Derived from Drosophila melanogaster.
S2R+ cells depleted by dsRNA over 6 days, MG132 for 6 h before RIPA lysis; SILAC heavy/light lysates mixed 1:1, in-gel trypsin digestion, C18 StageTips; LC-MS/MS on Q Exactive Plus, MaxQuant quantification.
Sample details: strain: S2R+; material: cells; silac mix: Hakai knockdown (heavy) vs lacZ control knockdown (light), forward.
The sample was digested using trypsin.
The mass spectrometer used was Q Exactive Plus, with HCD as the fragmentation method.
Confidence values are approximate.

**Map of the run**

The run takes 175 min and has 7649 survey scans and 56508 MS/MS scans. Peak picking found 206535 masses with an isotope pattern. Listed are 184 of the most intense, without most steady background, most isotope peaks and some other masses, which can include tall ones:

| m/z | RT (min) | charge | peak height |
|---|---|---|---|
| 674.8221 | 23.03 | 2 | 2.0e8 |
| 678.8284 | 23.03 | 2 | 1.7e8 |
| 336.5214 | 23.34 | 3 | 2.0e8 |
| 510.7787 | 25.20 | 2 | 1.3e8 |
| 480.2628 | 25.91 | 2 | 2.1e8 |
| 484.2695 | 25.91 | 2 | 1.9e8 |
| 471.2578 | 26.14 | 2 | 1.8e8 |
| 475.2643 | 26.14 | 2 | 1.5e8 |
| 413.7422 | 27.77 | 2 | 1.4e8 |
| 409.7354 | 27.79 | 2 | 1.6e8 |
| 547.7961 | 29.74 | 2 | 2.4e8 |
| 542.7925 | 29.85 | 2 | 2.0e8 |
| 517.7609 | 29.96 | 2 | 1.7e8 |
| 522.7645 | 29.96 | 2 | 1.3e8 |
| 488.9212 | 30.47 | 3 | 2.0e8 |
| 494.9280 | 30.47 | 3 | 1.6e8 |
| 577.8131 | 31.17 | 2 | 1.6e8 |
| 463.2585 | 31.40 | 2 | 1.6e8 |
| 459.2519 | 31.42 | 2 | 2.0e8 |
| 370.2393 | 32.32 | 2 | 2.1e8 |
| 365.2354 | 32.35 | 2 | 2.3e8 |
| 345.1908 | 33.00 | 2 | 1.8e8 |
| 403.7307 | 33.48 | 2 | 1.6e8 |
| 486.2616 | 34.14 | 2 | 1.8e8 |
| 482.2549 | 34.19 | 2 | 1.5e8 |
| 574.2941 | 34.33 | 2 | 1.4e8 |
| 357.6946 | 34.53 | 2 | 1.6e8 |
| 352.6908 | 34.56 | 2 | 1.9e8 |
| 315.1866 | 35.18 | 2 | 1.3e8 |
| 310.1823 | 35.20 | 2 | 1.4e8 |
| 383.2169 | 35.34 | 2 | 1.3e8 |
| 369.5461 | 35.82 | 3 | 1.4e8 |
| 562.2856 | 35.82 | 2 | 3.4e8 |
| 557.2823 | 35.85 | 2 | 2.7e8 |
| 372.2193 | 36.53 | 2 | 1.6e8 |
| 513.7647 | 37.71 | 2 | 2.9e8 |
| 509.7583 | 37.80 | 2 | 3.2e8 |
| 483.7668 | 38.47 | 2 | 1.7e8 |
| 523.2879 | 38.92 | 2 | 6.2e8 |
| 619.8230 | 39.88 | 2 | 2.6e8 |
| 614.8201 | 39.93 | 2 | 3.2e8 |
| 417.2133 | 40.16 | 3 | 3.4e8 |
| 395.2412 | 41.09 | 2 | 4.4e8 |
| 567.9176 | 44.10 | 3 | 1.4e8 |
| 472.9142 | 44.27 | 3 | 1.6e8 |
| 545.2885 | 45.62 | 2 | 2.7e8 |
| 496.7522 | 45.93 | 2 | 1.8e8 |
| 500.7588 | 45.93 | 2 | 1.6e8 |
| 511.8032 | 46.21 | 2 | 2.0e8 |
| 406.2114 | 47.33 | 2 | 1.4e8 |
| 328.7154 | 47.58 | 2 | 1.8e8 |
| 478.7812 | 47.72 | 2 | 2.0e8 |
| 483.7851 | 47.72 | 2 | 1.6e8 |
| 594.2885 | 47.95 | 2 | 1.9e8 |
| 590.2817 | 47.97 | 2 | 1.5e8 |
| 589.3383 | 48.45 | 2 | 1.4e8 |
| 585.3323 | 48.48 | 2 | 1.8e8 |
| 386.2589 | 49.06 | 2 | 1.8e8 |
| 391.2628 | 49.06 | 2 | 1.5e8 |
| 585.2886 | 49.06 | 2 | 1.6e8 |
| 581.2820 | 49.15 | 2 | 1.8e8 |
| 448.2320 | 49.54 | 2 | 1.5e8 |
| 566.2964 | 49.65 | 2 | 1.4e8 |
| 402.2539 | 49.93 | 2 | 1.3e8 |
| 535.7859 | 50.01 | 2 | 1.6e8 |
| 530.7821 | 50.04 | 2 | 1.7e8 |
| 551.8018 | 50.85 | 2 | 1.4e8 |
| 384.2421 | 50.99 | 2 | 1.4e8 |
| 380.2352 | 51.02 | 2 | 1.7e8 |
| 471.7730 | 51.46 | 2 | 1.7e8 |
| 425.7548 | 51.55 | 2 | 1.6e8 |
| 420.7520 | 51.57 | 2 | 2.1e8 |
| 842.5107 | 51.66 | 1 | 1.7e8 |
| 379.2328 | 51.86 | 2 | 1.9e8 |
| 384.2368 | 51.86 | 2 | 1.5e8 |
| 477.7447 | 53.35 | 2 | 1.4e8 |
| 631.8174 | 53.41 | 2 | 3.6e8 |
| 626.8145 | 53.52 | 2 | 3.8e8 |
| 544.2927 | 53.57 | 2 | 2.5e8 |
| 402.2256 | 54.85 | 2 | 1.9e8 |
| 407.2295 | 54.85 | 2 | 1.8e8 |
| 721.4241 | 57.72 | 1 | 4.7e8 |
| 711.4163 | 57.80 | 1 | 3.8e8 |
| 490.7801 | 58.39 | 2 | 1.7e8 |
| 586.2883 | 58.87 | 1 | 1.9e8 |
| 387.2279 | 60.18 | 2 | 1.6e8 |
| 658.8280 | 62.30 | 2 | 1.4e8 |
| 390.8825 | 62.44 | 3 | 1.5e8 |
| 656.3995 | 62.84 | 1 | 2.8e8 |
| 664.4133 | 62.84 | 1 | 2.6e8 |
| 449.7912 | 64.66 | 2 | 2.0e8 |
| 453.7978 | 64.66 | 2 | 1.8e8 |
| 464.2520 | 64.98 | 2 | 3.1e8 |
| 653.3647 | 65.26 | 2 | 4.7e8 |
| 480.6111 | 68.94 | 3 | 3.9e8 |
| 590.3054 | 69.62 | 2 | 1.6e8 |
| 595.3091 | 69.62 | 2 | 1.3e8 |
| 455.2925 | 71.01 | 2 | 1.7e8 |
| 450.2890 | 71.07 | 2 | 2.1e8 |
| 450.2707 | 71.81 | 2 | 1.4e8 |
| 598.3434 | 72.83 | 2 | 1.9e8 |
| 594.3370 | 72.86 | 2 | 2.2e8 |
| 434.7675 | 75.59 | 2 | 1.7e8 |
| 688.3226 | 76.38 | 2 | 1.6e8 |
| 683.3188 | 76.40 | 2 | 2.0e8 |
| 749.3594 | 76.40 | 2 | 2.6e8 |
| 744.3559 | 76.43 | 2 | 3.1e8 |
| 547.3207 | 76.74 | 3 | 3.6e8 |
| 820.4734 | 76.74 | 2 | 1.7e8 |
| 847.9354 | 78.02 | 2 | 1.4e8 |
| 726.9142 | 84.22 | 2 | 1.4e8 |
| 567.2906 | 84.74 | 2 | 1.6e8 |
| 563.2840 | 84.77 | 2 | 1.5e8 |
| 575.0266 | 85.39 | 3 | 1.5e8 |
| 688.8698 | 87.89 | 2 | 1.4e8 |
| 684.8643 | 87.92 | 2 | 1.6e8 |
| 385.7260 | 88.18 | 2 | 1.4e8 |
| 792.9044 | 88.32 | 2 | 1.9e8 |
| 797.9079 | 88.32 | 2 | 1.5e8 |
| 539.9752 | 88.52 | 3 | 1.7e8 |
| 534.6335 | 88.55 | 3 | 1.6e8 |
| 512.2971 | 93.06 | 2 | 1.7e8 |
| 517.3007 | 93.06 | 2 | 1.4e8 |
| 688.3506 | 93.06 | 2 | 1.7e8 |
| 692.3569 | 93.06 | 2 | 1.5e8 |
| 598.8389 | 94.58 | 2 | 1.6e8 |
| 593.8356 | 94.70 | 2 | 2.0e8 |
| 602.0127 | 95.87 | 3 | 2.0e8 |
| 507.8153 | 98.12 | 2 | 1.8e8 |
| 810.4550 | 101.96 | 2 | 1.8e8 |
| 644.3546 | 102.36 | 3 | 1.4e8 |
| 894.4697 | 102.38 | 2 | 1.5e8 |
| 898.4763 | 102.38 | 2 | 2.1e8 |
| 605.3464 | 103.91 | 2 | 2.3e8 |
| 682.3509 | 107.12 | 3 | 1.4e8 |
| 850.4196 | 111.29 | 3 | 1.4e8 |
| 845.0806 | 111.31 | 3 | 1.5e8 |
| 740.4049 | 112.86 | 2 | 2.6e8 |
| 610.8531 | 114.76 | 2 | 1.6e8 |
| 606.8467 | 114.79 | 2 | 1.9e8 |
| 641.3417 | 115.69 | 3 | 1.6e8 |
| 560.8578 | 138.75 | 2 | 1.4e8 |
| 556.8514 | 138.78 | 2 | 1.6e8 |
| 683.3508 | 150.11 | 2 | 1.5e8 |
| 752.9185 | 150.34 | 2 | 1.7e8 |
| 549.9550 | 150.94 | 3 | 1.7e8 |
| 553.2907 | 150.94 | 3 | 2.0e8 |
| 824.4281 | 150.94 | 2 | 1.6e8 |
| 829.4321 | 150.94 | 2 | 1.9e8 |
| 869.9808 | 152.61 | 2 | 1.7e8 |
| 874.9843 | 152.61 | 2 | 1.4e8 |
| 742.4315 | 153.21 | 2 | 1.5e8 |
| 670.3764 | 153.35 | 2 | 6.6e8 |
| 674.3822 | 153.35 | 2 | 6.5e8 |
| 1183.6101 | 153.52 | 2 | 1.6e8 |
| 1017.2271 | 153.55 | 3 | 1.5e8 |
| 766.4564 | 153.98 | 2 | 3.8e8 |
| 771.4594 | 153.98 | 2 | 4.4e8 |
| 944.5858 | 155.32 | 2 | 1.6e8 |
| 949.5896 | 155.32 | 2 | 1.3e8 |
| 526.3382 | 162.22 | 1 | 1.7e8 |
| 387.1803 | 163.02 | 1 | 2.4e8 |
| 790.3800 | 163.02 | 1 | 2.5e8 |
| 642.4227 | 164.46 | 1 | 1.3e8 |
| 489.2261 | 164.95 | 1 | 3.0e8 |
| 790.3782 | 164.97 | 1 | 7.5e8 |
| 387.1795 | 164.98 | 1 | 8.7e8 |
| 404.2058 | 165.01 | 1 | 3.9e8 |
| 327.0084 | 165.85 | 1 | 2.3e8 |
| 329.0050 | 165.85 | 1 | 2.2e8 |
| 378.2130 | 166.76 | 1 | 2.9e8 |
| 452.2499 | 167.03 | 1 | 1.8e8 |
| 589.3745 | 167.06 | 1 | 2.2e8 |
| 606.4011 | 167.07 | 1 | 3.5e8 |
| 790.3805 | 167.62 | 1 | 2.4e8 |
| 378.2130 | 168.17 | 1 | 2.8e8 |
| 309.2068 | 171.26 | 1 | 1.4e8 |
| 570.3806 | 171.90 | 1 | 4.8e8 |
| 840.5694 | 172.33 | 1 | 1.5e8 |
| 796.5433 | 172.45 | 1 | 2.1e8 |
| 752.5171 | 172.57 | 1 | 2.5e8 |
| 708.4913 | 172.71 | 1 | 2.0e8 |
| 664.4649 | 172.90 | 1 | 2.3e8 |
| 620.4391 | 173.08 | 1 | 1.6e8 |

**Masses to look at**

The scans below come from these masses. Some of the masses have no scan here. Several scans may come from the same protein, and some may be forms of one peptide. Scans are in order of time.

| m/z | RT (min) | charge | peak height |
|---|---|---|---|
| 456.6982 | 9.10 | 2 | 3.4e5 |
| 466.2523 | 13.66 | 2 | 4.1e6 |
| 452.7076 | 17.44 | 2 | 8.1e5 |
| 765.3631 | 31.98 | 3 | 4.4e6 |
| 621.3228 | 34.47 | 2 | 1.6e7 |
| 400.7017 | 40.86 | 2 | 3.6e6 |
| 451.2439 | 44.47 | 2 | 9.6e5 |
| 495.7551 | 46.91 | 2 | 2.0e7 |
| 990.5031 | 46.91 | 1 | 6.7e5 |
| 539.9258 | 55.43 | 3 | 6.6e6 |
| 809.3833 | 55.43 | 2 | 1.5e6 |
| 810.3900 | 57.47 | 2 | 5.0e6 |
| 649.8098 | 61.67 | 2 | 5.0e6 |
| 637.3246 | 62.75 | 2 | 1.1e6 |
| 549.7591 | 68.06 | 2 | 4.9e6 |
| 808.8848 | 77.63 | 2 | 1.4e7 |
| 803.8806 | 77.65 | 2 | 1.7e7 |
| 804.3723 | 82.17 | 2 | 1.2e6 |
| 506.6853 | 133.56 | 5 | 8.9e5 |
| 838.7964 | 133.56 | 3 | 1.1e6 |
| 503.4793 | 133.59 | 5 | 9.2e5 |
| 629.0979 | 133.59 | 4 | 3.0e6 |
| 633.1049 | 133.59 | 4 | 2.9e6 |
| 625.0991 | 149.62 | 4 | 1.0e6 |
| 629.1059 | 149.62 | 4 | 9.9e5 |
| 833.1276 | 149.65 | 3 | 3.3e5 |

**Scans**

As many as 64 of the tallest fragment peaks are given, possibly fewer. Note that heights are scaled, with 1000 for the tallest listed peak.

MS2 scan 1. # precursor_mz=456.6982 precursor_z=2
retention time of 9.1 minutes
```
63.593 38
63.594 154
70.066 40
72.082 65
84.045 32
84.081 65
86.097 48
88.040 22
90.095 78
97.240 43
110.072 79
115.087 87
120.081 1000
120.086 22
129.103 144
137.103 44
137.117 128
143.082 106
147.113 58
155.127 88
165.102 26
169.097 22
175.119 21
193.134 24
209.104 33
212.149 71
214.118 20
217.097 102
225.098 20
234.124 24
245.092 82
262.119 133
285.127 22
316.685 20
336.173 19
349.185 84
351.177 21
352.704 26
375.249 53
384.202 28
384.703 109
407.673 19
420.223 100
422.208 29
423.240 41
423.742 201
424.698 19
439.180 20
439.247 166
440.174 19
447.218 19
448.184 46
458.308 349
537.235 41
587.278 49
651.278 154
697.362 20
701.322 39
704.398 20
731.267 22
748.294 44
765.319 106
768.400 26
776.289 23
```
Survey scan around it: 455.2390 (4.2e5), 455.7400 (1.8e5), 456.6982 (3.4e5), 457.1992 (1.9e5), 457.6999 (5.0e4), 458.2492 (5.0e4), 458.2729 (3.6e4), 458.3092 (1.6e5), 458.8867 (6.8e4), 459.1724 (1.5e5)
Putative peptide: FNNDM[+15.9949]QK
Reliability: 99%
Matched peaks: 147.113 -> y1, 422.208 -> y3, 537.235 -> y4, 651.278 -> y5, 765.319 -> y6, 262.119 -> b2, 129.103 -> y1-H2O, 587.278 -> y5-CH4SO, 701.322 -> y6-CH4SO, 748.294 -> y6-NH3, 245.092 -> b2-NH3, 234.124 -> a2, 424.698 -> p-CH4SO²⁺, 448.184 -> p-NH3²⁺, 84.045 -> imm(Q-NH3), 84.081 -> imm(K-NH3), 88.040 -> imm(D), 120.081 -> imm(F)

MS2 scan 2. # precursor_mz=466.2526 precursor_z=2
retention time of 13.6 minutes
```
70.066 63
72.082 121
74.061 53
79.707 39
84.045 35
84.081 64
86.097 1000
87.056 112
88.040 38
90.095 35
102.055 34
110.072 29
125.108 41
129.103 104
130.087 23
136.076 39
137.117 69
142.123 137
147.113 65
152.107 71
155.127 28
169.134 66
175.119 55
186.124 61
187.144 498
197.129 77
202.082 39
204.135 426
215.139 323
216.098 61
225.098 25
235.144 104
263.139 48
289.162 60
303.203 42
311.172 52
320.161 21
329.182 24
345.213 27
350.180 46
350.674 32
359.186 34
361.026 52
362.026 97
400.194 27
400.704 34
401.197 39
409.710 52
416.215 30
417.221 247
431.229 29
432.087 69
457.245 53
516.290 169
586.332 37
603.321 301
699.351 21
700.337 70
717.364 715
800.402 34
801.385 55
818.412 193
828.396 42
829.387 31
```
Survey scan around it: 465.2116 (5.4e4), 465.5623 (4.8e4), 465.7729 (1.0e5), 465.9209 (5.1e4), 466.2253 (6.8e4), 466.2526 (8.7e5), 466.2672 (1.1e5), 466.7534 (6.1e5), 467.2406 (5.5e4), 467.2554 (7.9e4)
Putative peptide: LTNSVQNR
Reliability: 99%
Matched peaks: 175.119 -> y1, 289.162 -> y2, 417.221 -> y3, 516.290 -> y4, 603.321 -> y5, 717.364 -> y6, 359.186 -> y6²⁺, 818.412 -> y7, 409.710 -> y7²⁺, 215.139 -> b2, 329.182 -> b3, 416.215 -> b4, 400.194 -> y3-NH3, 699.351 -> y6-H2O, 700.337 -> y6-NH3, 350.180 -> y6-H2O²⁺, 350.674 -> y6-NH3²⁺, 800.402 -> y7-H2O, 801.385 -> y7-NH3, 400.704 -> y7-H2O²⁺, 401.197 -> y7-NH3²⁺, 197.129 -> b2-H2O, 311.172 -> b3-H2O, 187.144 -> a2, 457.245 -> p-H2O²⁺, 202.082 -> NS internal, 216.098 -> TN internal, 72.082 -> imm(V), 74.061 -> imm(T), 84.045 -> imm(Q-NH3), 86.097 -> imm(L/I), 87.056 -> imm(N)

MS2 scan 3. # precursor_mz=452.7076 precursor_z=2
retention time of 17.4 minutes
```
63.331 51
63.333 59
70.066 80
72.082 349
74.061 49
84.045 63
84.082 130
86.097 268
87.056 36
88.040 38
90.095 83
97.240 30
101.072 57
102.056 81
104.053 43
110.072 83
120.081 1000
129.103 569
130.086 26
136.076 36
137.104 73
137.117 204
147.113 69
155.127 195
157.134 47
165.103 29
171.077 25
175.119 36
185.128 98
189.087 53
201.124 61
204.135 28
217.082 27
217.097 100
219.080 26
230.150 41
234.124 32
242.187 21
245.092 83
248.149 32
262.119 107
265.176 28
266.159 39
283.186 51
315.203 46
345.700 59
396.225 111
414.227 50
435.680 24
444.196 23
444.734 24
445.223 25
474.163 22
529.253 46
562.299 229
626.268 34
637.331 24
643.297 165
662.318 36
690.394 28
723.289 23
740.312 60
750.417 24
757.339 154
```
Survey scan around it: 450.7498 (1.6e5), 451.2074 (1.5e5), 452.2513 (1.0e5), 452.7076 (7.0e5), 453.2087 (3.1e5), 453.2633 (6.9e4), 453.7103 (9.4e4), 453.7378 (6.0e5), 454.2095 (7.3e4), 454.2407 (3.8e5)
Against scan 1, the neutral mass is about 7.98 Da lighter. Shared peaks include scan 1's b2. Shifted by that mass: that scan's y3 to 414.227, y4 to 529.253, y5 to 643.297, y6 to 757.339.
Putative peptide: FNNDMQK[+8.0142]
Reliability: 99%
Matched peaks: 155.127 -> y1, 283.186 -> y2, 414.227 -> y3, 529.253 -> y4, 643.297 -> y5, 757.339 -> y6, 262.119 -> b2, 137.117 -> y1-H2O, 265.176 -> y2-H2O, 266.159 -> y2-NH3, 626.268 -> y5-NH3, 740.312 -> y6-NH3, 245.092 -> b2-NH3, 474.163 -> b4-NH3, 234.124 -> a2, 444.196 -> p-NH3²⁺, 84.045 -> imm(Q-NH3), 87.056 -> imm(N), 88.040 -> imm(D), 101.072 -> imm(Q), 104.053 -> imm(M), 120.081 -> imm(F)

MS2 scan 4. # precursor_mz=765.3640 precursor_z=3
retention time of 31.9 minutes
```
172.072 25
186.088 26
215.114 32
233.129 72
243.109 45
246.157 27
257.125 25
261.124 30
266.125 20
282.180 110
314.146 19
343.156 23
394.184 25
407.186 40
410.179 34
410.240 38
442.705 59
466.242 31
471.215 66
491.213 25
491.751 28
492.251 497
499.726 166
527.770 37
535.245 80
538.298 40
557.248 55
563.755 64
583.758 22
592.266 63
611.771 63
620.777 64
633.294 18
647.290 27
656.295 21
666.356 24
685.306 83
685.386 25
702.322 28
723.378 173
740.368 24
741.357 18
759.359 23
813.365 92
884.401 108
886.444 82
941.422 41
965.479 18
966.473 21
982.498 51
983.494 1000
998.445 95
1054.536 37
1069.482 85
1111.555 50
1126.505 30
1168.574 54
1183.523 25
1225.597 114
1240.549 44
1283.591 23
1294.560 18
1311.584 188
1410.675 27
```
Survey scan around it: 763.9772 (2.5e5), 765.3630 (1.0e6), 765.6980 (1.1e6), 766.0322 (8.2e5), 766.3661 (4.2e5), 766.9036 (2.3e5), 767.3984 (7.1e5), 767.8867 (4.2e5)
Putative peptide: HQQYQQAGGAGGGAPYGQQQPR[+10.0083]
Reliability: 99%
Matched peaks: 282.180 -> y2, 410.240 -> y3, 538.298 -> y4, 666.356 -> y5, 723.378 -> y6, 886.444 -> y7, 983.494 -> y8, 492.251 -> y8²⁺, 1054.536 -> y9, 527.770 -> y9²⁺, 1111.555 -> y10, 1168.574 -> y11, 1225.597 -> y12, 1410.675 -> y15, 741.357 -> y16²⁺, 266.125 -> b2, 394.184 -> b3, 557.248 -> b4, 685.306 -> b5, 343.156 -> b5²⁺, 813.365 -> b6, 407.186 -> b6²⁺, 884.401 -> b7, 442.705 -> b7²⁺, 941.422 -> b8, 471.215 -> b8²⁺, 998.445 -> b9, 499.726 -> b9²⁺, 1069.482 -> b10, 535.245 -> b10²⁺, 1126.505 -> b11, 563.755 -> b11²⁺, 1183.523 -> b12, 592.266 -> b12²⁺, 1240.549 -> b13, 620.777 -> b13²⁺, 1311.584 -> b14, 656.295 -> b14²⁺, 966.473 -> y8-NH3, 491.213 -> b9-NH3²⁺, 583.758 -> b12-NH3²⁺, 611.771 -> b13-H2O²⁺, 1294.560 -> b14-NH3, 647.290 -> b14-H2O²⁺, 1283.591 -> a14, 759.359 -> p-H2O³⁺, 172.072 -> GGG internal, 186.088 -> GQ internal, 233.129 -> PY-CO internal, 243.109 -> GGAG internal, 257.125 -> QQ internal, 261.124 -> PY internal, 314.146 -> GQQ internal, 702.322 -> PYGQQQ internal

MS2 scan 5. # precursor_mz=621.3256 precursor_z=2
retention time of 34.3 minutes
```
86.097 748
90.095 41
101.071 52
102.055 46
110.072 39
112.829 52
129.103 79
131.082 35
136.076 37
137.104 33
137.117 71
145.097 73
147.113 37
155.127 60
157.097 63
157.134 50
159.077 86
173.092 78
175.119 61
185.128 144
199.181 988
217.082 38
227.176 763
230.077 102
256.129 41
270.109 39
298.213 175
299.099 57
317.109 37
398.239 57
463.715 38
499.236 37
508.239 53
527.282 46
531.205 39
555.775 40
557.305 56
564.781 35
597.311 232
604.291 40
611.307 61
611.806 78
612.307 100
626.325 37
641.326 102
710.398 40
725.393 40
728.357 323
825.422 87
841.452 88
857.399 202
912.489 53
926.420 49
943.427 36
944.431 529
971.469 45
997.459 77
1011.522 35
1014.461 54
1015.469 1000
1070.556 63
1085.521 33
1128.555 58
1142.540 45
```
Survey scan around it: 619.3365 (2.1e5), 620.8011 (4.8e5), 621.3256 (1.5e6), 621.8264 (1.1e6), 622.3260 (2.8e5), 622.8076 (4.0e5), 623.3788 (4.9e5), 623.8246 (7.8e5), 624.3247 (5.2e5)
Putative peptide: LLASESNENVR[+10.0083]
Reliability: 99%
Matched peaks: 185.128 -> y1, 398.239 -> y3, 527.282 -> y4, 641.326 -> y5, 728.357 -> y6, 857.399 -> y7, 944.431 -> y8, 1015.469 -> y9, 508.239 -> y9²⁺, 1128.555 -> y10, 564.781 -> y10²⁺, 227.176 -> b2, 298.213 -> b3, 926.420 -> y8-H2O, 463.715 -> y8-H2O²⁺, 997.459 -> y9-H2O, 499.236 -> y9-H2O²⁺, 555.775 -> y10-H2O²⁺, 199.181 -> a2, 131.082 -> AS-CO internal, 159.077 -> AS internal, 217.082 -> SE internal, 86.097 -> imm(L/I), 102.055 -> imm(E)

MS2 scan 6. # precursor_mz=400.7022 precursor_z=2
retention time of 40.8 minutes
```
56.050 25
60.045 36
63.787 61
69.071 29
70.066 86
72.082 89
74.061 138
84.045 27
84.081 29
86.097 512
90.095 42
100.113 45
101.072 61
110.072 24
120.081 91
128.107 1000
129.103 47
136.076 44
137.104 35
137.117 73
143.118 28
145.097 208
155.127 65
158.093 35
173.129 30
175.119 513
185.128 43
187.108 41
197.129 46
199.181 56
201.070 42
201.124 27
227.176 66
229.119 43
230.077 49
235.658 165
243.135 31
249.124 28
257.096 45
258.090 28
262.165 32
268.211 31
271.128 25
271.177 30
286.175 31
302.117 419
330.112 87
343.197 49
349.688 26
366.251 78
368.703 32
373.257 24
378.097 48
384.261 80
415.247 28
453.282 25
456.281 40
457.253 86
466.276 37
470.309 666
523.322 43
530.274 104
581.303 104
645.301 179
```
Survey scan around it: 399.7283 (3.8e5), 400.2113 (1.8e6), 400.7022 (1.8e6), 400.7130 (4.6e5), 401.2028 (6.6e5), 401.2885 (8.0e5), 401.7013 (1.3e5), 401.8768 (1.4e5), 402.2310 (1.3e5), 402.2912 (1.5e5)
Putative peptide: no reliable match

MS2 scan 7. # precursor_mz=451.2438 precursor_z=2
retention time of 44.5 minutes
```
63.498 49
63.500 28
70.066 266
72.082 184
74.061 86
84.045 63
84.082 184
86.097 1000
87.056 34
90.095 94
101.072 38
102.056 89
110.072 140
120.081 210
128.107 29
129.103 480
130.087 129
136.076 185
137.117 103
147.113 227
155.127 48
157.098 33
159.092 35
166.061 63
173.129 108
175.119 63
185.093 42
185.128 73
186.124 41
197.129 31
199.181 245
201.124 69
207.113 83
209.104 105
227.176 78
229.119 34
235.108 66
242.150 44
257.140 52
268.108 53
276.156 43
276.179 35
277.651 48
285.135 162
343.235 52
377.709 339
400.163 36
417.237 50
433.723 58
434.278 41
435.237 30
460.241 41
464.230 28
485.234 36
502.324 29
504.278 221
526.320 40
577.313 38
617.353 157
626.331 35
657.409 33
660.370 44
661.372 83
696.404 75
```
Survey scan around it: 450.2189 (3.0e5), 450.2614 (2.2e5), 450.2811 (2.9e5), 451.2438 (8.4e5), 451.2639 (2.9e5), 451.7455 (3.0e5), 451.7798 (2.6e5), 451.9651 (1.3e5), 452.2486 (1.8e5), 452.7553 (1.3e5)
Putative peptide: FHDLLEK
Reliability: 99%
Matched peaks: 147.113 -> y1, 276.156 -> y2, 502.324 -> y4, 617.353 -> y5, 377.709 -> y6²⁺, 285.135 -> b2, 400.163 -> b3, 626.331 -> b5, 129.103 -> y1-H2O, 130.087 -> y1-NH3, 257.140 -> a2, 84.045 -> imm(E-H2O), 84.082 -> imm(K-NH3), 86.097 -> imm(L/I), 102.056 -> imm(E), 110.072 -> imm(H), 120.081 -> imm(F)

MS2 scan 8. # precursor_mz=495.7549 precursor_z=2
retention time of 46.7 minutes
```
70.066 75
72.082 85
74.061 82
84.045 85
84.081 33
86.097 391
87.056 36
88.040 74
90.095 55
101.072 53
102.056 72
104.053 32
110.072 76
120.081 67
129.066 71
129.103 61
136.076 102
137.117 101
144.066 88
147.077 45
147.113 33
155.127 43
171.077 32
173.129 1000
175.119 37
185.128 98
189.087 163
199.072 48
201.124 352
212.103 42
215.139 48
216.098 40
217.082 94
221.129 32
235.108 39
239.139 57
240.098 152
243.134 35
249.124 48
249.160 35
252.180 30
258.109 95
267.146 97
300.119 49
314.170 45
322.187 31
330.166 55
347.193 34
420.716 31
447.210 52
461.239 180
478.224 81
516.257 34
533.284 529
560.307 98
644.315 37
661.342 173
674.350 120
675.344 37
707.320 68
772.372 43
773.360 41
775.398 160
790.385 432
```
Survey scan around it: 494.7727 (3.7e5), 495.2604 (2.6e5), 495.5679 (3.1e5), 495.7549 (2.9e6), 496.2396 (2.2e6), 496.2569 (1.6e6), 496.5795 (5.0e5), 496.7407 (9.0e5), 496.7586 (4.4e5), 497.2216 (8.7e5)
Putative peptide: SIEQPNFR
Reliability: 99%
Matched peaks: 175.119 -> y1, 322.187 -> y2, 533.284 -> y4, 267.146 -> y4²⁺, 661.342 -> y5, 790.385 -> y6, 201.124 -> b2, 330.166 -> b3, 516.257 -> y4-NH3, 644.315 -> y5-NH3, 772.372 -> y6-H2O, 773.360 -> y6-NH3, 173.129 -> a2, 212.103 -> PN internal, 215.139 -> IE-CO internal, 240.098 -> EQ-H2O internal, 243.134 -> IE internal, 258.109 -> EQ internal, 70.066 -> imm(P), 84.045 -> imm(E-H2O), 86.097 -> imm(L/I), 87.056 -> imm(N), 101.072 -> imm(Q), 102.056 -> imm(E), 120.081 -> imm(F)

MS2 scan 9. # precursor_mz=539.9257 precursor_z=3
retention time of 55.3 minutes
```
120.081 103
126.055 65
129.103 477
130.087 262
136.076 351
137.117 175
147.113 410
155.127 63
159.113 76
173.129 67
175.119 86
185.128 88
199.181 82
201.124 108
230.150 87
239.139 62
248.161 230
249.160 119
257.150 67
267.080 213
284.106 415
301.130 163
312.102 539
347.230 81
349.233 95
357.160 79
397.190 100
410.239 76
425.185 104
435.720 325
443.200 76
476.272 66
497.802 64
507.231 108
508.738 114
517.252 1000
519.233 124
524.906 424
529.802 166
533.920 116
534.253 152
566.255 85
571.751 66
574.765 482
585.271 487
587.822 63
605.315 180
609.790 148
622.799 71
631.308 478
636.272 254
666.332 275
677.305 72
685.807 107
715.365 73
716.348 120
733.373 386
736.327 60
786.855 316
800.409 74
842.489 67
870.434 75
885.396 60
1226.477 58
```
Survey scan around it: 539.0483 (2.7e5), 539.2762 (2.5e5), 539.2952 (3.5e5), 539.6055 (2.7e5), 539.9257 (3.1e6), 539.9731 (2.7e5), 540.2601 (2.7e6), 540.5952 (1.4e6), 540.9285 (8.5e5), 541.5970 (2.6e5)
Putative peptide: C[+125.0477]KLDYHQEEVTK
Reliability: 99%
Matched peaks: 147.113 -> y1, 248.161 -> y2, 347.230 -> y3, 476.272 -> y4, 605.315 -> y5, 733.373 -> y6, 870.434 -> y7, 435.720 -> y7²⁺, 517.252 -> y8²⁺, 574.765 -> y9²⁺, 631.308 -> y10²⁺, 357.160 -> b2, 585.271 -> b4, 885.396 -> b6, 443.200 -> b6²⁺, 507.231 -> b7²⁺, 571.751 -> b8²⁺, 636.272 -> b9²⁺, 685.807 -> b10²⁺, 736.327 -> b11²⁺, 129.103 -> y1-H2O, 130.087 -> y1-NH3, 230.150 -> y2-H2O, 715.365 -> y6-H2O, 716.348 -> y6-NH3, 508.738 -> y8-NH3²⁺, 566.255 -> y9-NH3²⁺, 622.799 -> y10-NH3²⁺, 533.920 -> p-H2O³⁺, 534.253 -> p-NH3³⁺, 173.129 -> VT-CO internal, 201.124 -> VT internal, 301.130 -> YH internal, 136.076 -> imm(Y)

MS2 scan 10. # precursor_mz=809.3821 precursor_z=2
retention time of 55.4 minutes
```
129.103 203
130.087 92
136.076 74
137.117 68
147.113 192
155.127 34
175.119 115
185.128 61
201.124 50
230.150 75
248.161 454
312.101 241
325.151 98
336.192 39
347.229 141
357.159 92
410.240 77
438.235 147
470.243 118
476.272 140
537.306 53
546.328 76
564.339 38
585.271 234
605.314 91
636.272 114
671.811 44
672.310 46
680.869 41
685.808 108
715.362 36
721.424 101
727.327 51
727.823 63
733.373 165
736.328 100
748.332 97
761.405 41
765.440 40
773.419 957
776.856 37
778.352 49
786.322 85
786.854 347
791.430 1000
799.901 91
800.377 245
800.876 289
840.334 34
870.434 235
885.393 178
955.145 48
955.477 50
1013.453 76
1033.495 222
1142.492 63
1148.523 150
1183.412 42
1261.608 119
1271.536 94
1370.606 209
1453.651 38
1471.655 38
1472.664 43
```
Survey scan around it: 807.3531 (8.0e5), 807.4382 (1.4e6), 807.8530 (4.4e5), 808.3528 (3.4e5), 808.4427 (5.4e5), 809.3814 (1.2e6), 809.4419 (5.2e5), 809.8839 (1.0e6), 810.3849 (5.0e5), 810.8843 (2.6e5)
Same neutral mass as scan 9, at another charge and at about the same time. The peaks in common include scan 9's b11²⁺, y1, y2, y3, y4, y5, y6 and y7.
Putative peptide: C[+125.0477]KLDYHQEEVTK
Reliability: 99%
Matched peaks: 147.113 -> y1, 248.161 -> y2, 347.229 -> y3, 476.272 -> y4, 605.314 -> y5, 733.373 -> y6, 870.434 -> y7, 1033.495 -> y8, 1148.523 -> y9, 1261.608 -> y10, 357.159 -> b2, 470.243 -> b3, 585.271 -> b4, 748.332 -> b5, 885.393 -> b6, 1013.453 -> b7, 1142.492 -> b8, 1271.536 -> b9, 636.272 -> b9²⁺, 1370.606 -> b10, 685.808 -> b10²⁺, 1471.655 -> b11, 736.328 -> b11²⁺, 129.103 -> y1-H2O, 130.087 -> y1-NH3, 230.150 -> y2-H2O, 715.362 -> y6-H2O, 1453.651 -> b11-H2O, 727.327 -> b11-H2O²⁺, 727.823 -> b11-NH3²⁺, 800.377 -> p-H2O²⁺, 800.876 -> p-NH3²⁺, 201.124 -> VT internal, 136.076 -> imm(Y), 1472.664 -> b11+i

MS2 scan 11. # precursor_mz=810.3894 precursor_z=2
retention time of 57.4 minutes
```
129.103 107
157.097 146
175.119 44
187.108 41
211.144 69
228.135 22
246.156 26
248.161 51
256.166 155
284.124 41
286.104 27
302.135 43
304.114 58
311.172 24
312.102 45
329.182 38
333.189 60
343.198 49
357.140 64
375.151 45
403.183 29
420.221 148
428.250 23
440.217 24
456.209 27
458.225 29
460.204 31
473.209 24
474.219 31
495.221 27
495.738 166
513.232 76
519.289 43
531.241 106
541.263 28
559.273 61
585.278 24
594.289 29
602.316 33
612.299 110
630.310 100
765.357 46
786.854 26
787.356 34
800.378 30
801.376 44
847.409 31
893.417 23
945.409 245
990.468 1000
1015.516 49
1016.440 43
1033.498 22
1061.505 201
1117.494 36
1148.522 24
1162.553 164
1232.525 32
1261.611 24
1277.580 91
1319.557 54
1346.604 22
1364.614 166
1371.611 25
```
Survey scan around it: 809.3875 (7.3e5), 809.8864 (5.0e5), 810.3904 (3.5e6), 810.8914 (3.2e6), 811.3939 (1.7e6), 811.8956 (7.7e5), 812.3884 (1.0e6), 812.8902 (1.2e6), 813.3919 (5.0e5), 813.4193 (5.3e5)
Putative peptide: C[+125.0477]KLDYHQEEVTK via the M+2 peak
Reliability: 75%
Not ruled out: none of these, probability 25%
Matched peaks: 248.161 -> y2, 1033.498 -> y8, 1148.522 -> y9, 1261.611 -> y10, 129.103 -> y1-H2O, 800.378 -> p-H2O²⁺

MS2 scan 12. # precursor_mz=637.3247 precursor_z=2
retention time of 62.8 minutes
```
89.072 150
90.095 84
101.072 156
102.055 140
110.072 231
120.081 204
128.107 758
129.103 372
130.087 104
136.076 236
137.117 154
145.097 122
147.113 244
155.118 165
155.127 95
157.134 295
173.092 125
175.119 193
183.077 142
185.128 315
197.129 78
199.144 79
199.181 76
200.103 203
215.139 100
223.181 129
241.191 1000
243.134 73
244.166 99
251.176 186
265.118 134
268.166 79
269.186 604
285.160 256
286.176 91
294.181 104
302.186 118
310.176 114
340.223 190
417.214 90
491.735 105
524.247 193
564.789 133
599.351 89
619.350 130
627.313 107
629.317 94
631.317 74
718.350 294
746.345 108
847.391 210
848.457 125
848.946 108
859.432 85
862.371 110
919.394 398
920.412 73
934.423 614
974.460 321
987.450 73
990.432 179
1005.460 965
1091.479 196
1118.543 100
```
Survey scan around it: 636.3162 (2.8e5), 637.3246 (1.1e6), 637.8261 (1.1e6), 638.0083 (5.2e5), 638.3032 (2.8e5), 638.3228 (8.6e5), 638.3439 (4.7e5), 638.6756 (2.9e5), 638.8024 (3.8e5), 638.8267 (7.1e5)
Putative peptide: [+42.0106]-LLASESNENVR
Reliability: 70%
Not ruled out: none of these, probability 30%
Matched peaks: 175.119 -> y1, 631.317 -> y5, 718.350 -> y6, 847.391 -> y7, 934.423 -> y8, 1005.460 -> y9, 1118.543 -> y10, 269.186 -> b2, 340.223 -> b3, 987.450 -> y9-H2O, 251.176 -> b2-H2O, 128.107 -> a1, 241.191 -> a2, 157.134 -> LA-CO internal, 185.128 -> LA internal, 102.055 -> imm(E)

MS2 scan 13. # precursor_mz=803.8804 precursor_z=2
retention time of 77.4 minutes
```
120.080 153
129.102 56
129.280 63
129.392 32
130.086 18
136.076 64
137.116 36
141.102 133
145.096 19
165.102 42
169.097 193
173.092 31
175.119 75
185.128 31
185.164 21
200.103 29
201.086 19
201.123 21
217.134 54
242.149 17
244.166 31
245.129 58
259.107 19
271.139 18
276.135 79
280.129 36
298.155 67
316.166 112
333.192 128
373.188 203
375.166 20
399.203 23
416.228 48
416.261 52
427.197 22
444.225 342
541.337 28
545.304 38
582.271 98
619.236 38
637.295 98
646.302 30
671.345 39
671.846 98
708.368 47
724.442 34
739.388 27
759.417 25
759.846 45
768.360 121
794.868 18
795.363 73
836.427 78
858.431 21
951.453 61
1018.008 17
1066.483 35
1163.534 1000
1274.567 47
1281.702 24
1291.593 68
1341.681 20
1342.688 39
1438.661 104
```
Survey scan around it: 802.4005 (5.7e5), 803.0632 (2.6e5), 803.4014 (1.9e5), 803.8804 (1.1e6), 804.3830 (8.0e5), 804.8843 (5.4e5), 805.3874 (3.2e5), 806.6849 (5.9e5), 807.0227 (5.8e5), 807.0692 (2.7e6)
Putative peptide: APFQPDDQYEQLR
Reliability: 99%
Matched peaks: 175.119 -> y1, 416.261 -> y3, 545.304 -> y4, 708.368 -> y5, 836.427 -> y6, 951.453 -> y7, 1066.483 -> y8, 1163.534 -> y9, 582.271 -> y9²⁺, 1291.593 -> y10, 646.302 -> y10²⁺, 1438.661 -> y11, 768.360 -> y12²⁺, 169.097 -> b2, 316.166 -> b3, 444.225 -> b4, 1274.567 -> y10-NH3, 637.295 -> y10-H2O²⁺, 759.846 -> y12-NH3²⁺, 298.155 -> b3-H2O, 427.197 -> b4-NH3, 141.102 -> a2, 416.228 -> a4, 794.868 -> p-H2O²⁺, 795.363 -> p-NH3²⁺, 217.134 -> PF-CO internal, 242.149 -> QL internal, 245.129 -> PF internal, 276.135 -> FQ internal, 373.188 -> PFQ internal, 619.236 -> PDDQY internal, 120.080 -> imm(F), 136.076 -> imm(Y)

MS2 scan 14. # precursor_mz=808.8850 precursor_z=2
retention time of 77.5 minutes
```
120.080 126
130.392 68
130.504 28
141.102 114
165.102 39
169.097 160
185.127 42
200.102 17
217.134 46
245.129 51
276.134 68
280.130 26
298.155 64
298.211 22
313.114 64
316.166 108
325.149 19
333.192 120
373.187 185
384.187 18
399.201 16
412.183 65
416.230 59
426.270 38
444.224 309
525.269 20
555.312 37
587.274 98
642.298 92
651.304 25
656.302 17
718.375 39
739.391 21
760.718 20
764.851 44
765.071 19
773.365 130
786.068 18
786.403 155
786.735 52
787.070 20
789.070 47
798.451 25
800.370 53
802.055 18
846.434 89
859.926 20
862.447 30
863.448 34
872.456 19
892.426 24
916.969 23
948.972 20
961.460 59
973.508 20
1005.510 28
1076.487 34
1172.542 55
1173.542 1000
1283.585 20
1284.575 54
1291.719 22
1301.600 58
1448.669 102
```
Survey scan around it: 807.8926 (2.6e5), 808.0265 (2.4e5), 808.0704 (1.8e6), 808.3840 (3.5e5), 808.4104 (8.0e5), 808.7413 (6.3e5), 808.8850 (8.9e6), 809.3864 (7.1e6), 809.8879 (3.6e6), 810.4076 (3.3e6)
Compared with scan 13, this peptide measures about 10.01 Da heavier. The peaks in common include scan 13's b2, b3 and b4. Moved by the same mass: scan 13's y1 to 185.127, y3 to 426.270, y4 to 555.312, y5 to 718.375, y6 to 846.434.
Putative peptide: APFQPDDQYEQLR[+10.0083]
Reliability: 99%
Matched peaks: 185.127 -> y1, 298.211 -> y2, 426.270 -> y3, 555.312 -> y4, 718.375 -> y5, 846.434 -> y6, 961.460 -> y7, 1076.487 -> y8, 1173.542 -> y9, 587.274 -> y9²⁺, 1301.600 -> y10, 651.304 -> y10²⁺, 1448.669 -> y11, 773.365 -> y12²⁺, 169.097 -> b2, 316.166 -> b3, 444.224 -> b4, 656.302 -> b6, 1283.585 -> y10-H2O, 1284.575 -> y10-NH3, 642.298 -> y10-H2O²⁺, 764.851 -> y12-NH3²⁺, 298.155 -> b3-H2O, 141.102 -> a2, 416.230 -> a4, 800.370 -> p-NH3²⁺, 217.134 -> PF-CO internal, 245.129 -> PF internal, 276.134 -> FQ internal, 373.187 -> PFQ internal, 120.080 -> imm(F)

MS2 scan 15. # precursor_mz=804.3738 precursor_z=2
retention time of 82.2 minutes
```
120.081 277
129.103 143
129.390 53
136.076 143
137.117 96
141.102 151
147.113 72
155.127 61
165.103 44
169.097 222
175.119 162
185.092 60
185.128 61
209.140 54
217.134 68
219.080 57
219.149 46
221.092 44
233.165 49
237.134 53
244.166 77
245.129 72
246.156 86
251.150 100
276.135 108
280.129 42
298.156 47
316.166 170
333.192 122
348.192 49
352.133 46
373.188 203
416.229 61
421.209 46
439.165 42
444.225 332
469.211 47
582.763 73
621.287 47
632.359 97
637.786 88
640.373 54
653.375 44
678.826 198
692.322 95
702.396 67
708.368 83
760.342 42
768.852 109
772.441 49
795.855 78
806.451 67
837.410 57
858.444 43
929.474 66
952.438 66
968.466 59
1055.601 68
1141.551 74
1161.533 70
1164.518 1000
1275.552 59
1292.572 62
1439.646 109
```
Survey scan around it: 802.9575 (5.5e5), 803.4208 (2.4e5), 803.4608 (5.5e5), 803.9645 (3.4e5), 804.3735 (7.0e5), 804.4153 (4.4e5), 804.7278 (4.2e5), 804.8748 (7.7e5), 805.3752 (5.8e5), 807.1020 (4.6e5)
Compared with scan 13, the neutral mass is about 0.99 Da heavier. The peaks in common include scan 13's b2, b3, b4, y1 and y5. Moved by the same mass, divided by the ion's charge: that scan's y6 to 837.410, y7 to 952.438, y9 to 1164.518, y9²⁺ to 582.763, y10 to 1292.572.
Putative peptide: APFQPDDQ[+0.9840]YEQLR
Reliability: 95%
Not ruled out: APFQPDDQYEQ[+0.9840]LR, probability 5%
The site of the modification is ambiguous.
Matched peaks (first sequence): 175.119 -> y1, 708.368 -> y5, 837.410 -> y6, 952.438 -> y7, 1164.518 -> y9, 582.763 -> y9²⁺, 1292.572 -> y10, 1439.646 -> y11, 768.852 -> y12²⁺, 169.097 -> b2, 316.166 -> b3, 444.225 -> b4, 1275.552 -> y10-NH3, 637.786 -> y10-H2O²⁺, 760.342 -> y12-NH3²⁺, 298.156 -> b3-H2O, 141.102 -> a2, 416.229 -> a4, 795.855 -> p-NH3²⁺, 217.134 -> PF-CO internal, 245.129 -> PF internal, 276.135 -> FQ internal, 373.188 -> PFQ internal, 120.081 -> imm(F), 136.076 -> imm(Y)

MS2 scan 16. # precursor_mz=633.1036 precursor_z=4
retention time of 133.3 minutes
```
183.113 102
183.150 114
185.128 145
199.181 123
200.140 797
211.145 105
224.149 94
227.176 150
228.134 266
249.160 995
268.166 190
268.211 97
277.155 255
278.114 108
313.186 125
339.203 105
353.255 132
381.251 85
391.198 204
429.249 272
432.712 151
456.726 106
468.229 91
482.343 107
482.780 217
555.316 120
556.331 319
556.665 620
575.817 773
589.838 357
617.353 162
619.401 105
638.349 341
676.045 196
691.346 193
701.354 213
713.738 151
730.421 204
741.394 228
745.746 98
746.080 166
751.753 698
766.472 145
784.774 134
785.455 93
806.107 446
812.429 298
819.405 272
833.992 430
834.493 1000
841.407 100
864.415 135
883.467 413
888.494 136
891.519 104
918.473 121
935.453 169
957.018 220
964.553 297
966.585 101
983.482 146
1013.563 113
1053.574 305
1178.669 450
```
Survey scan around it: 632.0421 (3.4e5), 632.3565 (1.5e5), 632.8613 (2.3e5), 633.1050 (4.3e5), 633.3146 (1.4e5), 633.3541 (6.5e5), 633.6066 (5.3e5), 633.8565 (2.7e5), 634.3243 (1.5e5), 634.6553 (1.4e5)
Putative peptide: LYNLLHM[+15.9949]LNSK[+8.0142]PDSLFHTLLK[+8.0142]
Reliability: 99%
Matched peaks: 268.211 -> y2, 482.343 -> y4, 619.401 -> y5, 766.472 -> y6, 966.585 -> y8, 1178.669 -> y10, 589.838 -> y10²⁺, 888.494 -> y15²⁺, 957.018 -> y16²⁺, 638.349 -> y16³⁺, 1013.563 -> y17²⁺, 676.045 -> y17³⁺, 713.738 -> y18³⁺, 751.753 -> y19³⁺, 806.107 -> y20³⁺, 277.155 -> b2, 391.198 -> b3, 249.160 -> a2

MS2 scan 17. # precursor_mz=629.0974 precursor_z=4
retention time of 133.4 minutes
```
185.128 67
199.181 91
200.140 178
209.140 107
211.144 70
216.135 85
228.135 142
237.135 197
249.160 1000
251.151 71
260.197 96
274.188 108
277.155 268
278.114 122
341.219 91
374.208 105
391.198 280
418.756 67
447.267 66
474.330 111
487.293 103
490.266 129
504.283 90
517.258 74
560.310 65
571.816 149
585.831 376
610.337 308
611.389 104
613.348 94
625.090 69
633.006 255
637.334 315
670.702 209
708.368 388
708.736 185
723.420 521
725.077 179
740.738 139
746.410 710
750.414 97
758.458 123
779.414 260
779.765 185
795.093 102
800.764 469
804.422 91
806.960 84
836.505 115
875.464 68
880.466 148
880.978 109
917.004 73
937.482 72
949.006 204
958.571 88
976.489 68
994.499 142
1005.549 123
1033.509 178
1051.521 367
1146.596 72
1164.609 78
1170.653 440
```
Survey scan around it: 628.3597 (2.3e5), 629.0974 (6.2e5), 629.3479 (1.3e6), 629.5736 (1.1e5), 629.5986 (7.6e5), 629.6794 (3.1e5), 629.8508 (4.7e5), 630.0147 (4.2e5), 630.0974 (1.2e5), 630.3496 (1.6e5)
Relative to scan 16, this peptide measures about 16.02 Da lighter. Shared peaks include that scan's b2 and b3. Moved by the same mass, divided by the ion's charge: that scan's y16²⁺ to 949.006, y16³⁺ to 633.006, y17²⁺ to 1005.549, y17³⁺ to 670.702, y19³⁺ to 746.410.
Putative peptide: LYNLLHM[+15.9949]LNSKPDSLFHTLLK
Reliability: 99%
Matched peaks: 260.197 -> y2, 474.330 -> y4, 611.389 -> y5, 758.458 -> y6, 958.571 -> y8, 1170.653 -> y10, 585.831 -> y10²⁺, 750.414 -> y13²⁺, 806.960 -> y14²⁺, 949.006 -> y16²⁺, 633.006 -> y16³⁺, 1005.549 -> y17²⁺, 670.702 -> y17³⁺, 746.410 -> y19³⁺, 800.764 -> y20³⁺, 277.155 -> b2, 391.198 -> b3, 504.283 -> b4, 917.004 -> y16-CH4SO²⁺, 249.160 -> a2, 200.140 -> NL-CO internal, 216.135 -> SK internal, 228.135 -> NL internal, 251.151 -> LH internal, 278.114 -> YN internal, 341.219 -> NLL internal

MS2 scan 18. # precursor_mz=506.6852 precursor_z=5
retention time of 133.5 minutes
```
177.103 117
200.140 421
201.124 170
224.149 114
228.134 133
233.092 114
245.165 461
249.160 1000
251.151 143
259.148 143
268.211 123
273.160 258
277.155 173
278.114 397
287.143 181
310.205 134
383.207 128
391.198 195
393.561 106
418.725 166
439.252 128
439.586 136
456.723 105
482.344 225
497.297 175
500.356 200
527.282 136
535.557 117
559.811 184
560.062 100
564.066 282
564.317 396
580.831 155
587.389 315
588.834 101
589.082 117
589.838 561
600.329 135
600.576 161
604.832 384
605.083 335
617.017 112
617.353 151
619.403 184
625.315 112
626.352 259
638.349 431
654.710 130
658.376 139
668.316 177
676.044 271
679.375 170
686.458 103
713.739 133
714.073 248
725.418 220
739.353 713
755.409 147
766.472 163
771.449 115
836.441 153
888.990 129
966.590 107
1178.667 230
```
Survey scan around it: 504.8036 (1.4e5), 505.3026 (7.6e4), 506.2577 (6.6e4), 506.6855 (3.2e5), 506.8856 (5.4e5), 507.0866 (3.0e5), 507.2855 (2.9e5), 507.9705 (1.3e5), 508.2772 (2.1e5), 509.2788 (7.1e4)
The same neutral mass as scan 16, at another charge and at about the same time. Recurring here: that scan's y5, y6, y8, y10, y10²⁺, y16³⁺, y17³⁺ and y18³⁺.
Putative peptide: LYNLLHM[+15.9949]LNSK[+8.0142]PDSLFHTLLK[+8.0142]
Reliability: 98%
Matched peaks: 268.211 -> y2, 482.344 -> y4, 619.403 -> y5, 310.205 -> y5²⁺, 766.472 -> y6, 966.590 -> y8, 1178.667 -> y10, 589.838 -> y10²⁺, 393.561 -> y10³⁺, 638.349 -> y16³⁺, 676.044 -> y17³⁺, 713.739 -> y18³⁺, 277.155 -> b2, 391.198 -> b3, 580.831 -> y10-H2O²⁺, 259.148 -> b2-H2O, 249.160 -> a2, 714.073 -> y18³⁺+i

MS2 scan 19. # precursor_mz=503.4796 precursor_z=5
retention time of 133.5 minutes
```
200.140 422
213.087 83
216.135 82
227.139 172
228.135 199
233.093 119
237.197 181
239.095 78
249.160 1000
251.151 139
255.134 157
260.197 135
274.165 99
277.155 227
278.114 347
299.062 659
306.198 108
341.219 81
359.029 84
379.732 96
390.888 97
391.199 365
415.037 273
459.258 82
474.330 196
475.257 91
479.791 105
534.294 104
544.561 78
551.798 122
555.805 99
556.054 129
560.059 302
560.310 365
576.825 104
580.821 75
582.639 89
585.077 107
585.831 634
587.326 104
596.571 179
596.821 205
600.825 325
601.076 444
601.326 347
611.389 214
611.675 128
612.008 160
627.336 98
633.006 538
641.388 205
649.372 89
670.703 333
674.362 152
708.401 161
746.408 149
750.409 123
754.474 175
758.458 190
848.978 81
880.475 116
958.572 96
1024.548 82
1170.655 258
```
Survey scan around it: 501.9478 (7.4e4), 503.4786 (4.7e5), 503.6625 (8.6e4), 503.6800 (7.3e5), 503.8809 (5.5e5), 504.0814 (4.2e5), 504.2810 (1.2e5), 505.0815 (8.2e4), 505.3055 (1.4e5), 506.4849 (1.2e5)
The same neutral mass as scan 17, in a different charge state and at about the same time. Recurring here: that scan's y6, y8, y10, y10²⁺, y13²⁺, y16³⁺, y17³⁺ and y19³⁺.
Putative peptide: LYNLLHM[+15.9949]LNSKPDSLFHTLLK
Reliability: 99%
Matched peaks: 260.197 -> y2, 474.330 -> y4, 611.389 -> y5, 306.198 -> y5²⁺, 758.458 -> y6, 379.732 -> y6²⁺, 958.572 -> y8, 479.791 -> y8²⁺, 1170.655 -> y10, 585.831 -> y10²⁺, 390.888 -> y10³⁺, 750.409 -> y13²⁺, 880.475 -> y15²⁺, 587.326 -> y15³⁺, 633.006 -> y16³⁺, 670.703 -> y17³⁺, 708.401 -> y18³⁺, 746.408 -> y19³⁺, 277.155 -> b2, 391.199 -> b3, 576.825 -> y10-H2O²⁺, 249.160 -> a2, 200.140 -> NL-CO internal, 213.087 -> PD internal, 216.135 -> SK internal, 228.135 -> NL internal, 251.151 -> LH internal, 278.114 -> YN internal, 341.219 -> NLL internal

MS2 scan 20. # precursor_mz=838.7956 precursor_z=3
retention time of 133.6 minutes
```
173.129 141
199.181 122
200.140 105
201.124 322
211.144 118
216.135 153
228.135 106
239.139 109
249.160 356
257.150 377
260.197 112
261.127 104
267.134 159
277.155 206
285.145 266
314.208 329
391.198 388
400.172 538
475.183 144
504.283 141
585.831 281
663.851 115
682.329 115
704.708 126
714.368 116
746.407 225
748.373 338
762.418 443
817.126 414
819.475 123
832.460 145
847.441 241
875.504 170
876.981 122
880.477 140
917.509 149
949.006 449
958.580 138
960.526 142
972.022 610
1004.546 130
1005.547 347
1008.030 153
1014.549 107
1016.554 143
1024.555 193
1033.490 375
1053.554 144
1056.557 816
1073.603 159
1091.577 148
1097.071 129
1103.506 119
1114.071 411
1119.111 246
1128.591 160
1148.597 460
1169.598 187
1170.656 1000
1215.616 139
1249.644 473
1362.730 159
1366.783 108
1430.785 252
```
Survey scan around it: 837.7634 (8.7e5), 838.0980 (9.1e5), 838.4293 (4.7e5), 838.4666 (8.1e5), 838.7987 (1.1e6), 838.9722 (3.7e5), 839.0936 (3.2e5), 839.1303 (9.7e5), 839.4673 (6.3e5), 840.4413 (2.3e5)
Putative peptide: LYNLLHM[+15.9949]LNSKPDSLFHTLLK via the M+1 peak
Reliability: 99%
Matched peaks: 260.197 -> y2, 958.580 -> y8, 1073.603 -> y9, 1170.656 -> y10, 585.831 -> y10²⁺, 880.477 -> y15²⁺, 949.006 -> y16²⁺, 1005.547 -> y17²⁺, 1119.111 -> y19²⁺, 746.407 -> y19³⁺, 277.155 -> b2, 391.198 -> b3, 504.283 -> b4, 1014.549 -> b8, 1128.591 -> b9, 1215.616 -> b10, 663.851 -> b11-NH3²⁺, 249.160 -> a2, 817.126 -> p-CH4SO³⁺, 832.460 -> p-H2O³⁺

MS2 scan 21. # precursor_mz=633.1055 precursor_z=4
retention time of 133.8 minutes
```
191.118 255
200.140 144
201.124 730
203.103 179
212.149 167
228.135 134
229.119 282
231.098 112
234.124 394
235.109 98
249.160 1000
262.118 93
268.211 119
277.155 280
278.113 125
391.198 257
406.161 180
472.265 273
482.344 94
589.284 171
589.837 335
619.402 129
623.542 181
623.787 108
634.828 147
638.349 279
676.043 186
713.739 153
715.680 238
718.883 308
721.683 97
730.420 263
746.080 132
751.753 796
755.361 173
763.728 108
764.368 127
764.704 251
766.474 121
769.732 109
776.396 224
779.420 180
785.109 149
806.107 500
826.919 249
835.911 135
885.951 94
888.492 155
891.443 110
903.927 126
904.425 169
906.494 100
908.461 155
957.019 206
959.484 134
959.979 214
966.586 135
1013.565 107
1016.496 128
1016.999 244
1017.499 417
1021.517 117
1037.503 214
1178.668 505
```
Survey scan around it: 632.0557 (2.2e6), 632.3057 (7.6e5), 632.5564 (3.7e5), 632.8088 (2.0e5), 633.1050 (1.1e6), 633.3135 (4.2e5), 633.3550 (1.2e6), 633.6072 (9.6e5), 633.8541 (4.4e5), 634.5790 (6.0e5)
The same neutral mass as scan 18, at another charge and at about the same time. Shared peaks include that scan's y5, y6, y8, y10, y10²⁺, y16³⁺, y17³⁺ and y18³⁺.
Putative peptide: LYNLLHM[+15.9949]LNSK[+8.0142]PDSLFHTLLK[+8.0142]
Reliability: 99%
Matched peaks: 268.211 -> y2, 482.344 -> y4, 619.402 -> y5, 766.474 -> y6, 966.586 -> y8, 1178.668 -> y10, 589.837 -> y10²⁺, 888.492 -> y15²⁺, 957.019 -> y16²⁺, 638.349 -> y16³⁺, 1013.565 -> y17²⁺, 676.043 -> y17³⁺, 713.739 -> y18³⁺, 751.753 -> y19³⁺, 806.107 -> y20³⁺, 277.155 -> b2, 391.198 -> b3, 249.160 -> a2

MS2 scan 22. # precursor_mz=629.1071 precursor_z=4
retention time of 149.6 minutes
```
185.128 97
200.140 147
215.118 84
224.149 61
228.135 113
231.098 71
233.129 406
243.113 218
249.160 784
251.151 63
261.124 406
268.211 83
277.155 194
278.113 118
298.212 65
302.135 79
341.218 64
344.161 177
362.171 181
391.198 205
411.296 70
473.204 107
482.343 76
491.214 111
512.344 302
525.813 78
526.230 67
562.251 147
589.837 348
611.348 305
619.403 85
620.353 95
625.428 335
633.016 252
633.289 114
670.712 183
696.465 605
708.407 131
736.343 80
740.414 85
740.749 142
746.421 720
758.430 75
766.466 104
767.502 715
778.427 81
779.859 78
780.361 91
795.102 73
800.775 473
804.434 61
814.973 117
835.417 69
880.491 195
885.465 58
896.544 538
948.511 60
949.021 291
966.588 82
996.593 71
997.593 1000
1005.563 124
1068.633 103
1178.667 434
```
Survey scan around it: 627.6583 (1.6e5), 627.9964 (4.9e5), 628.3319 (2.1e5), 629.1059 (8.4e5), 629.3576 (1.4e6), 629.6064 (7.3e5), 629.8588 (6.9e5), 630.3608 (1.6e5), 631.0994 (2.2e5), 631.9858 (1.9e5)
Against scan 16, this peptide measures about 15.99 Da lighter. Recurring here: that scan's b3, y2, y4, y5, y6, y8, y10 and y10²⁺. Moved by the same mass, divided by the ion's charge: that scan's y15²⁺ to 880.491, y16²⁺ to 949.021, y16³⁺ to 633.016, y17²⁺ to 1005.563, y17³⁺ to 670.712.
Putative peptide: LYNLLHMLNSK[+8.0142]PDSLFHTLLK[+8.0142]
Reliability: 99%
Matched peaks: 268.211 -> y2, 482.343 -> y4, 619.403 -> y5, 766.466 -> y6, 966.588 -> y8, 1178.667 -> y10, 589.837 -> y10²⁺, 758.430 -> y13²⁺, 814.973 -> y14²⁺, 880.491 -> y15²⁺, 949.021 -> y16²⁺, 633.016 -> y16³⁺, 1005.563 -> y17²⁺, 670.712 -> y17³⁺, 708.407 -> y18³⁺, 746.421 -> y19³⁺, 800.775 -> y20³⁺, 277.155 -> b2, 391.198 -> b3, 885.465 -> b7, 249.160 -> a2, 341.218 -> NLL internal

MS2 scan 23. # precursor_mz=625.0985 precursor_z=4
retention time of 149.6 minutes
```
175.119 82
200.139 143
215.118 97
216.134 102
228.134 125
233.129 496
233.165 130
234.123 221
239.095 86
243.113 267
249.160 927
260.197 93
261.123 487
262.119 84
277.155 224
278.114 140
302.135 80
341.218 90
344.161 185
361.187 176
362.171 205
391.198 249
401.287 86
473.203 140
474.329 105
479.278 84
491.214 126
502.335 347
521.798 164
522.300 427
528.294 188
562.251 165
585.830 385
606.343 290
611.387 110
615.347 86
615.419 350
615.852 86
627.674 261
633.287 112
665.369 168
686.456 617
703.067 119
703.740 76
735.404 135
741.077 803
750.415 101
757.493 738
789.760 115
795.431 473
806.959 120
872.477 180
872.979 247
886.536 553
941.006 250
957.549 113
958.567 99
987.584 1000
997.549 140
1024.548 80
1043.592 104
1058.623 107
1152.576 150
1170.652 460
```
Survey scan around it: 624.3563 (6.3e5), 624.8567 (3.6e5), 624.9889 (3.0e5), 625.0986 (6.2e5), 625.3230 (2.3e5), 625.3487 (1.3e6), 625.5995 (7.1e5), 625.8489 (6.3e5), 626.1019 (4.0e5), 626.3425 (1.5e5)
Relative to scan 17, the neutral mass is about 16.00 Da lighter. Shared peaks include scan 17's y2, y4, y5, y8, y10, y10²⁺, y13²⁺ and y14²⁺. Shifted by that mass, divided by the ion's charge: scan 17's y16²⁺ to 941.006, y16³⁺ to 627.674, y17²⁺ to 997.549, y17³⁺ to 665.369, y19³⁺ to 741.077.
Putative peptide: LYNLLHMLNSKPDSLFHTLLK
Reliability: 99%
Matched peaks: 260.197 -> y2, 474.329 -> y4, 611.387 -> y5, 958.567 -> y8, 1170.652 -> y10, 585.830 -> y10²⁺, 750.415 -> y13²⁺, 806.959 -> y14²⁺, 872.477 -> y15²⁺, 941.006 -> y16²⁺, 627.674 -> y16³⁺, 997.549 -> y17²⁺, 665.369 -> y17³⁺, 703.067 -> y18³⁺, 741.077 -> y19³⁺, 795.431 -> y20³⁺, 277.155 -> b2, 391.198 -> b3, 528.294 -> y9-H2O²⁺, 249.160 -> a2, 341.218 -> NLL internal, 872.979 -> y15²⁺+i

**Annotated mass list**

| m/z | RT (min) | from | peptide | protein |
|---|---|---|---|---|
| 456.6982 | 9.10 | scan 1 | FNNDM[+15.9949]QK | Paip1 |
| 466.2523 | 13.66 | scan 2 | LTNSVQNR | Paip1 |
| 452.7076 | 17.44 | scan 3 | FNNDMQK[+8.0142] | Paip1 |
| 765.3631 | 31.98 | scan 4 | HQQYQQAGGAGGGAPYGQQQPR[+10.0083] | Paip1 |
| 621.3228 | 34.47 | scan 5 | LLASESNENVR[+10.0083] | Paip1 |
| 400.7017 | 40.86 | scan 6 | unknown | - |
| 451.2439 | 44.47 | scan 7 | FHDLLEK | ncd |
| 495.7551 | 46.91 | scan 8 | SIEQPNFR | Paip1 |
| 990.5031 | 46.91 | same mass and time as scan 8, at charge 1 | SIEQPNFR | Paip1 |
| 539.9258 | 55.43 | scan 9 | C[+125.0477]KLDYHQEEVTK | Paip1 |
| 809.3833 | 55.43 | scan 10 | C[+125.0477]KLDYHQEEVTK | Paip1 |
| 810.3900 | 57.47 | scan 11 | C[+125.0477]KLDYHQEEVTK via the M+2 peak (uncertain) | Paip1, if the peptide is right |
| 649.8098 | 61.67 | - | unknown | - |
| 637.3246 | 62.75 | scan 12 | [+42.0106]-LLASESNENVR (uncertain) | Paip1, if the peptide is right |
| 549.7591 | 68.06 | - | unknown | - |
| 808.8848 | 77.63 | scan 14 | APFQPDDQYEQLR[+10.0083] | Paip1 |
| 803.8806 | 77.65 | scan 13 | APFQPDDQYEQLR | Paip1 |
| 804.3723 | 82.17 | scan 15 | APFQPDDQ[+0.9840]YEQLR (site uncertain) | Paip1 |
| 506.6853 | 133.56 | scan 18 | LYNLLHM[+15.9949]LNSK[+8.0142]PDSLFHTLLK[+8.0142] | Paip1 |
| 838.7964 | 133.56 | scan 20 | LYNLLHM[+15.9949]LNSKPDSLFHTLLK via the M+1 peak | Paip1 |
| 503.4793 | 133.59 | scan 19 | LYNLLHM[+15.9949]LNSKPDSLFHTLLK | Paip1 |
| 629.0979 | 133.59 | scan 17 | LYNLLHM[+15.9949]LNSKPDSLFHTLLK | Paip1 |
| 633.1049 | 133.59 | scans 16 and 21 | LYNLLHM[+15.9949]LNSK[+8.0142]PDSLFHTLLK[+8.0142] | Paip1 |
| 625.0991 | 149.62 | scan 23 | LYNLLHMLNSKPDSLFHTLLK | Paip1 |
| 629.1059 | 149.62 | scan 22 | LYNLLHMLNSK[+8.0142]PDSLFHTLLK[+8.0142] | Paip1 |
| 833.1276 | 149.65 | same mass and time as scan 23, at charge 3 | LYNLLHMLNSKPDSLFHTLLK | Paip1 |

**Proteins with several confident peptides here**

- Scans 1, 2, 3, 4, 5, 8, 9, 10, 13, 14, 15, 16, 17, 18, 19, 20, 21, 22 and 23: 8 peptides of SD01637p (Paip1, Q7K581). These scans cover residues 5-17, 94-115, 143-157, 319-326, 332-364 and 410-420 of its 559 residues. Scans 11 and 12 may belong here too.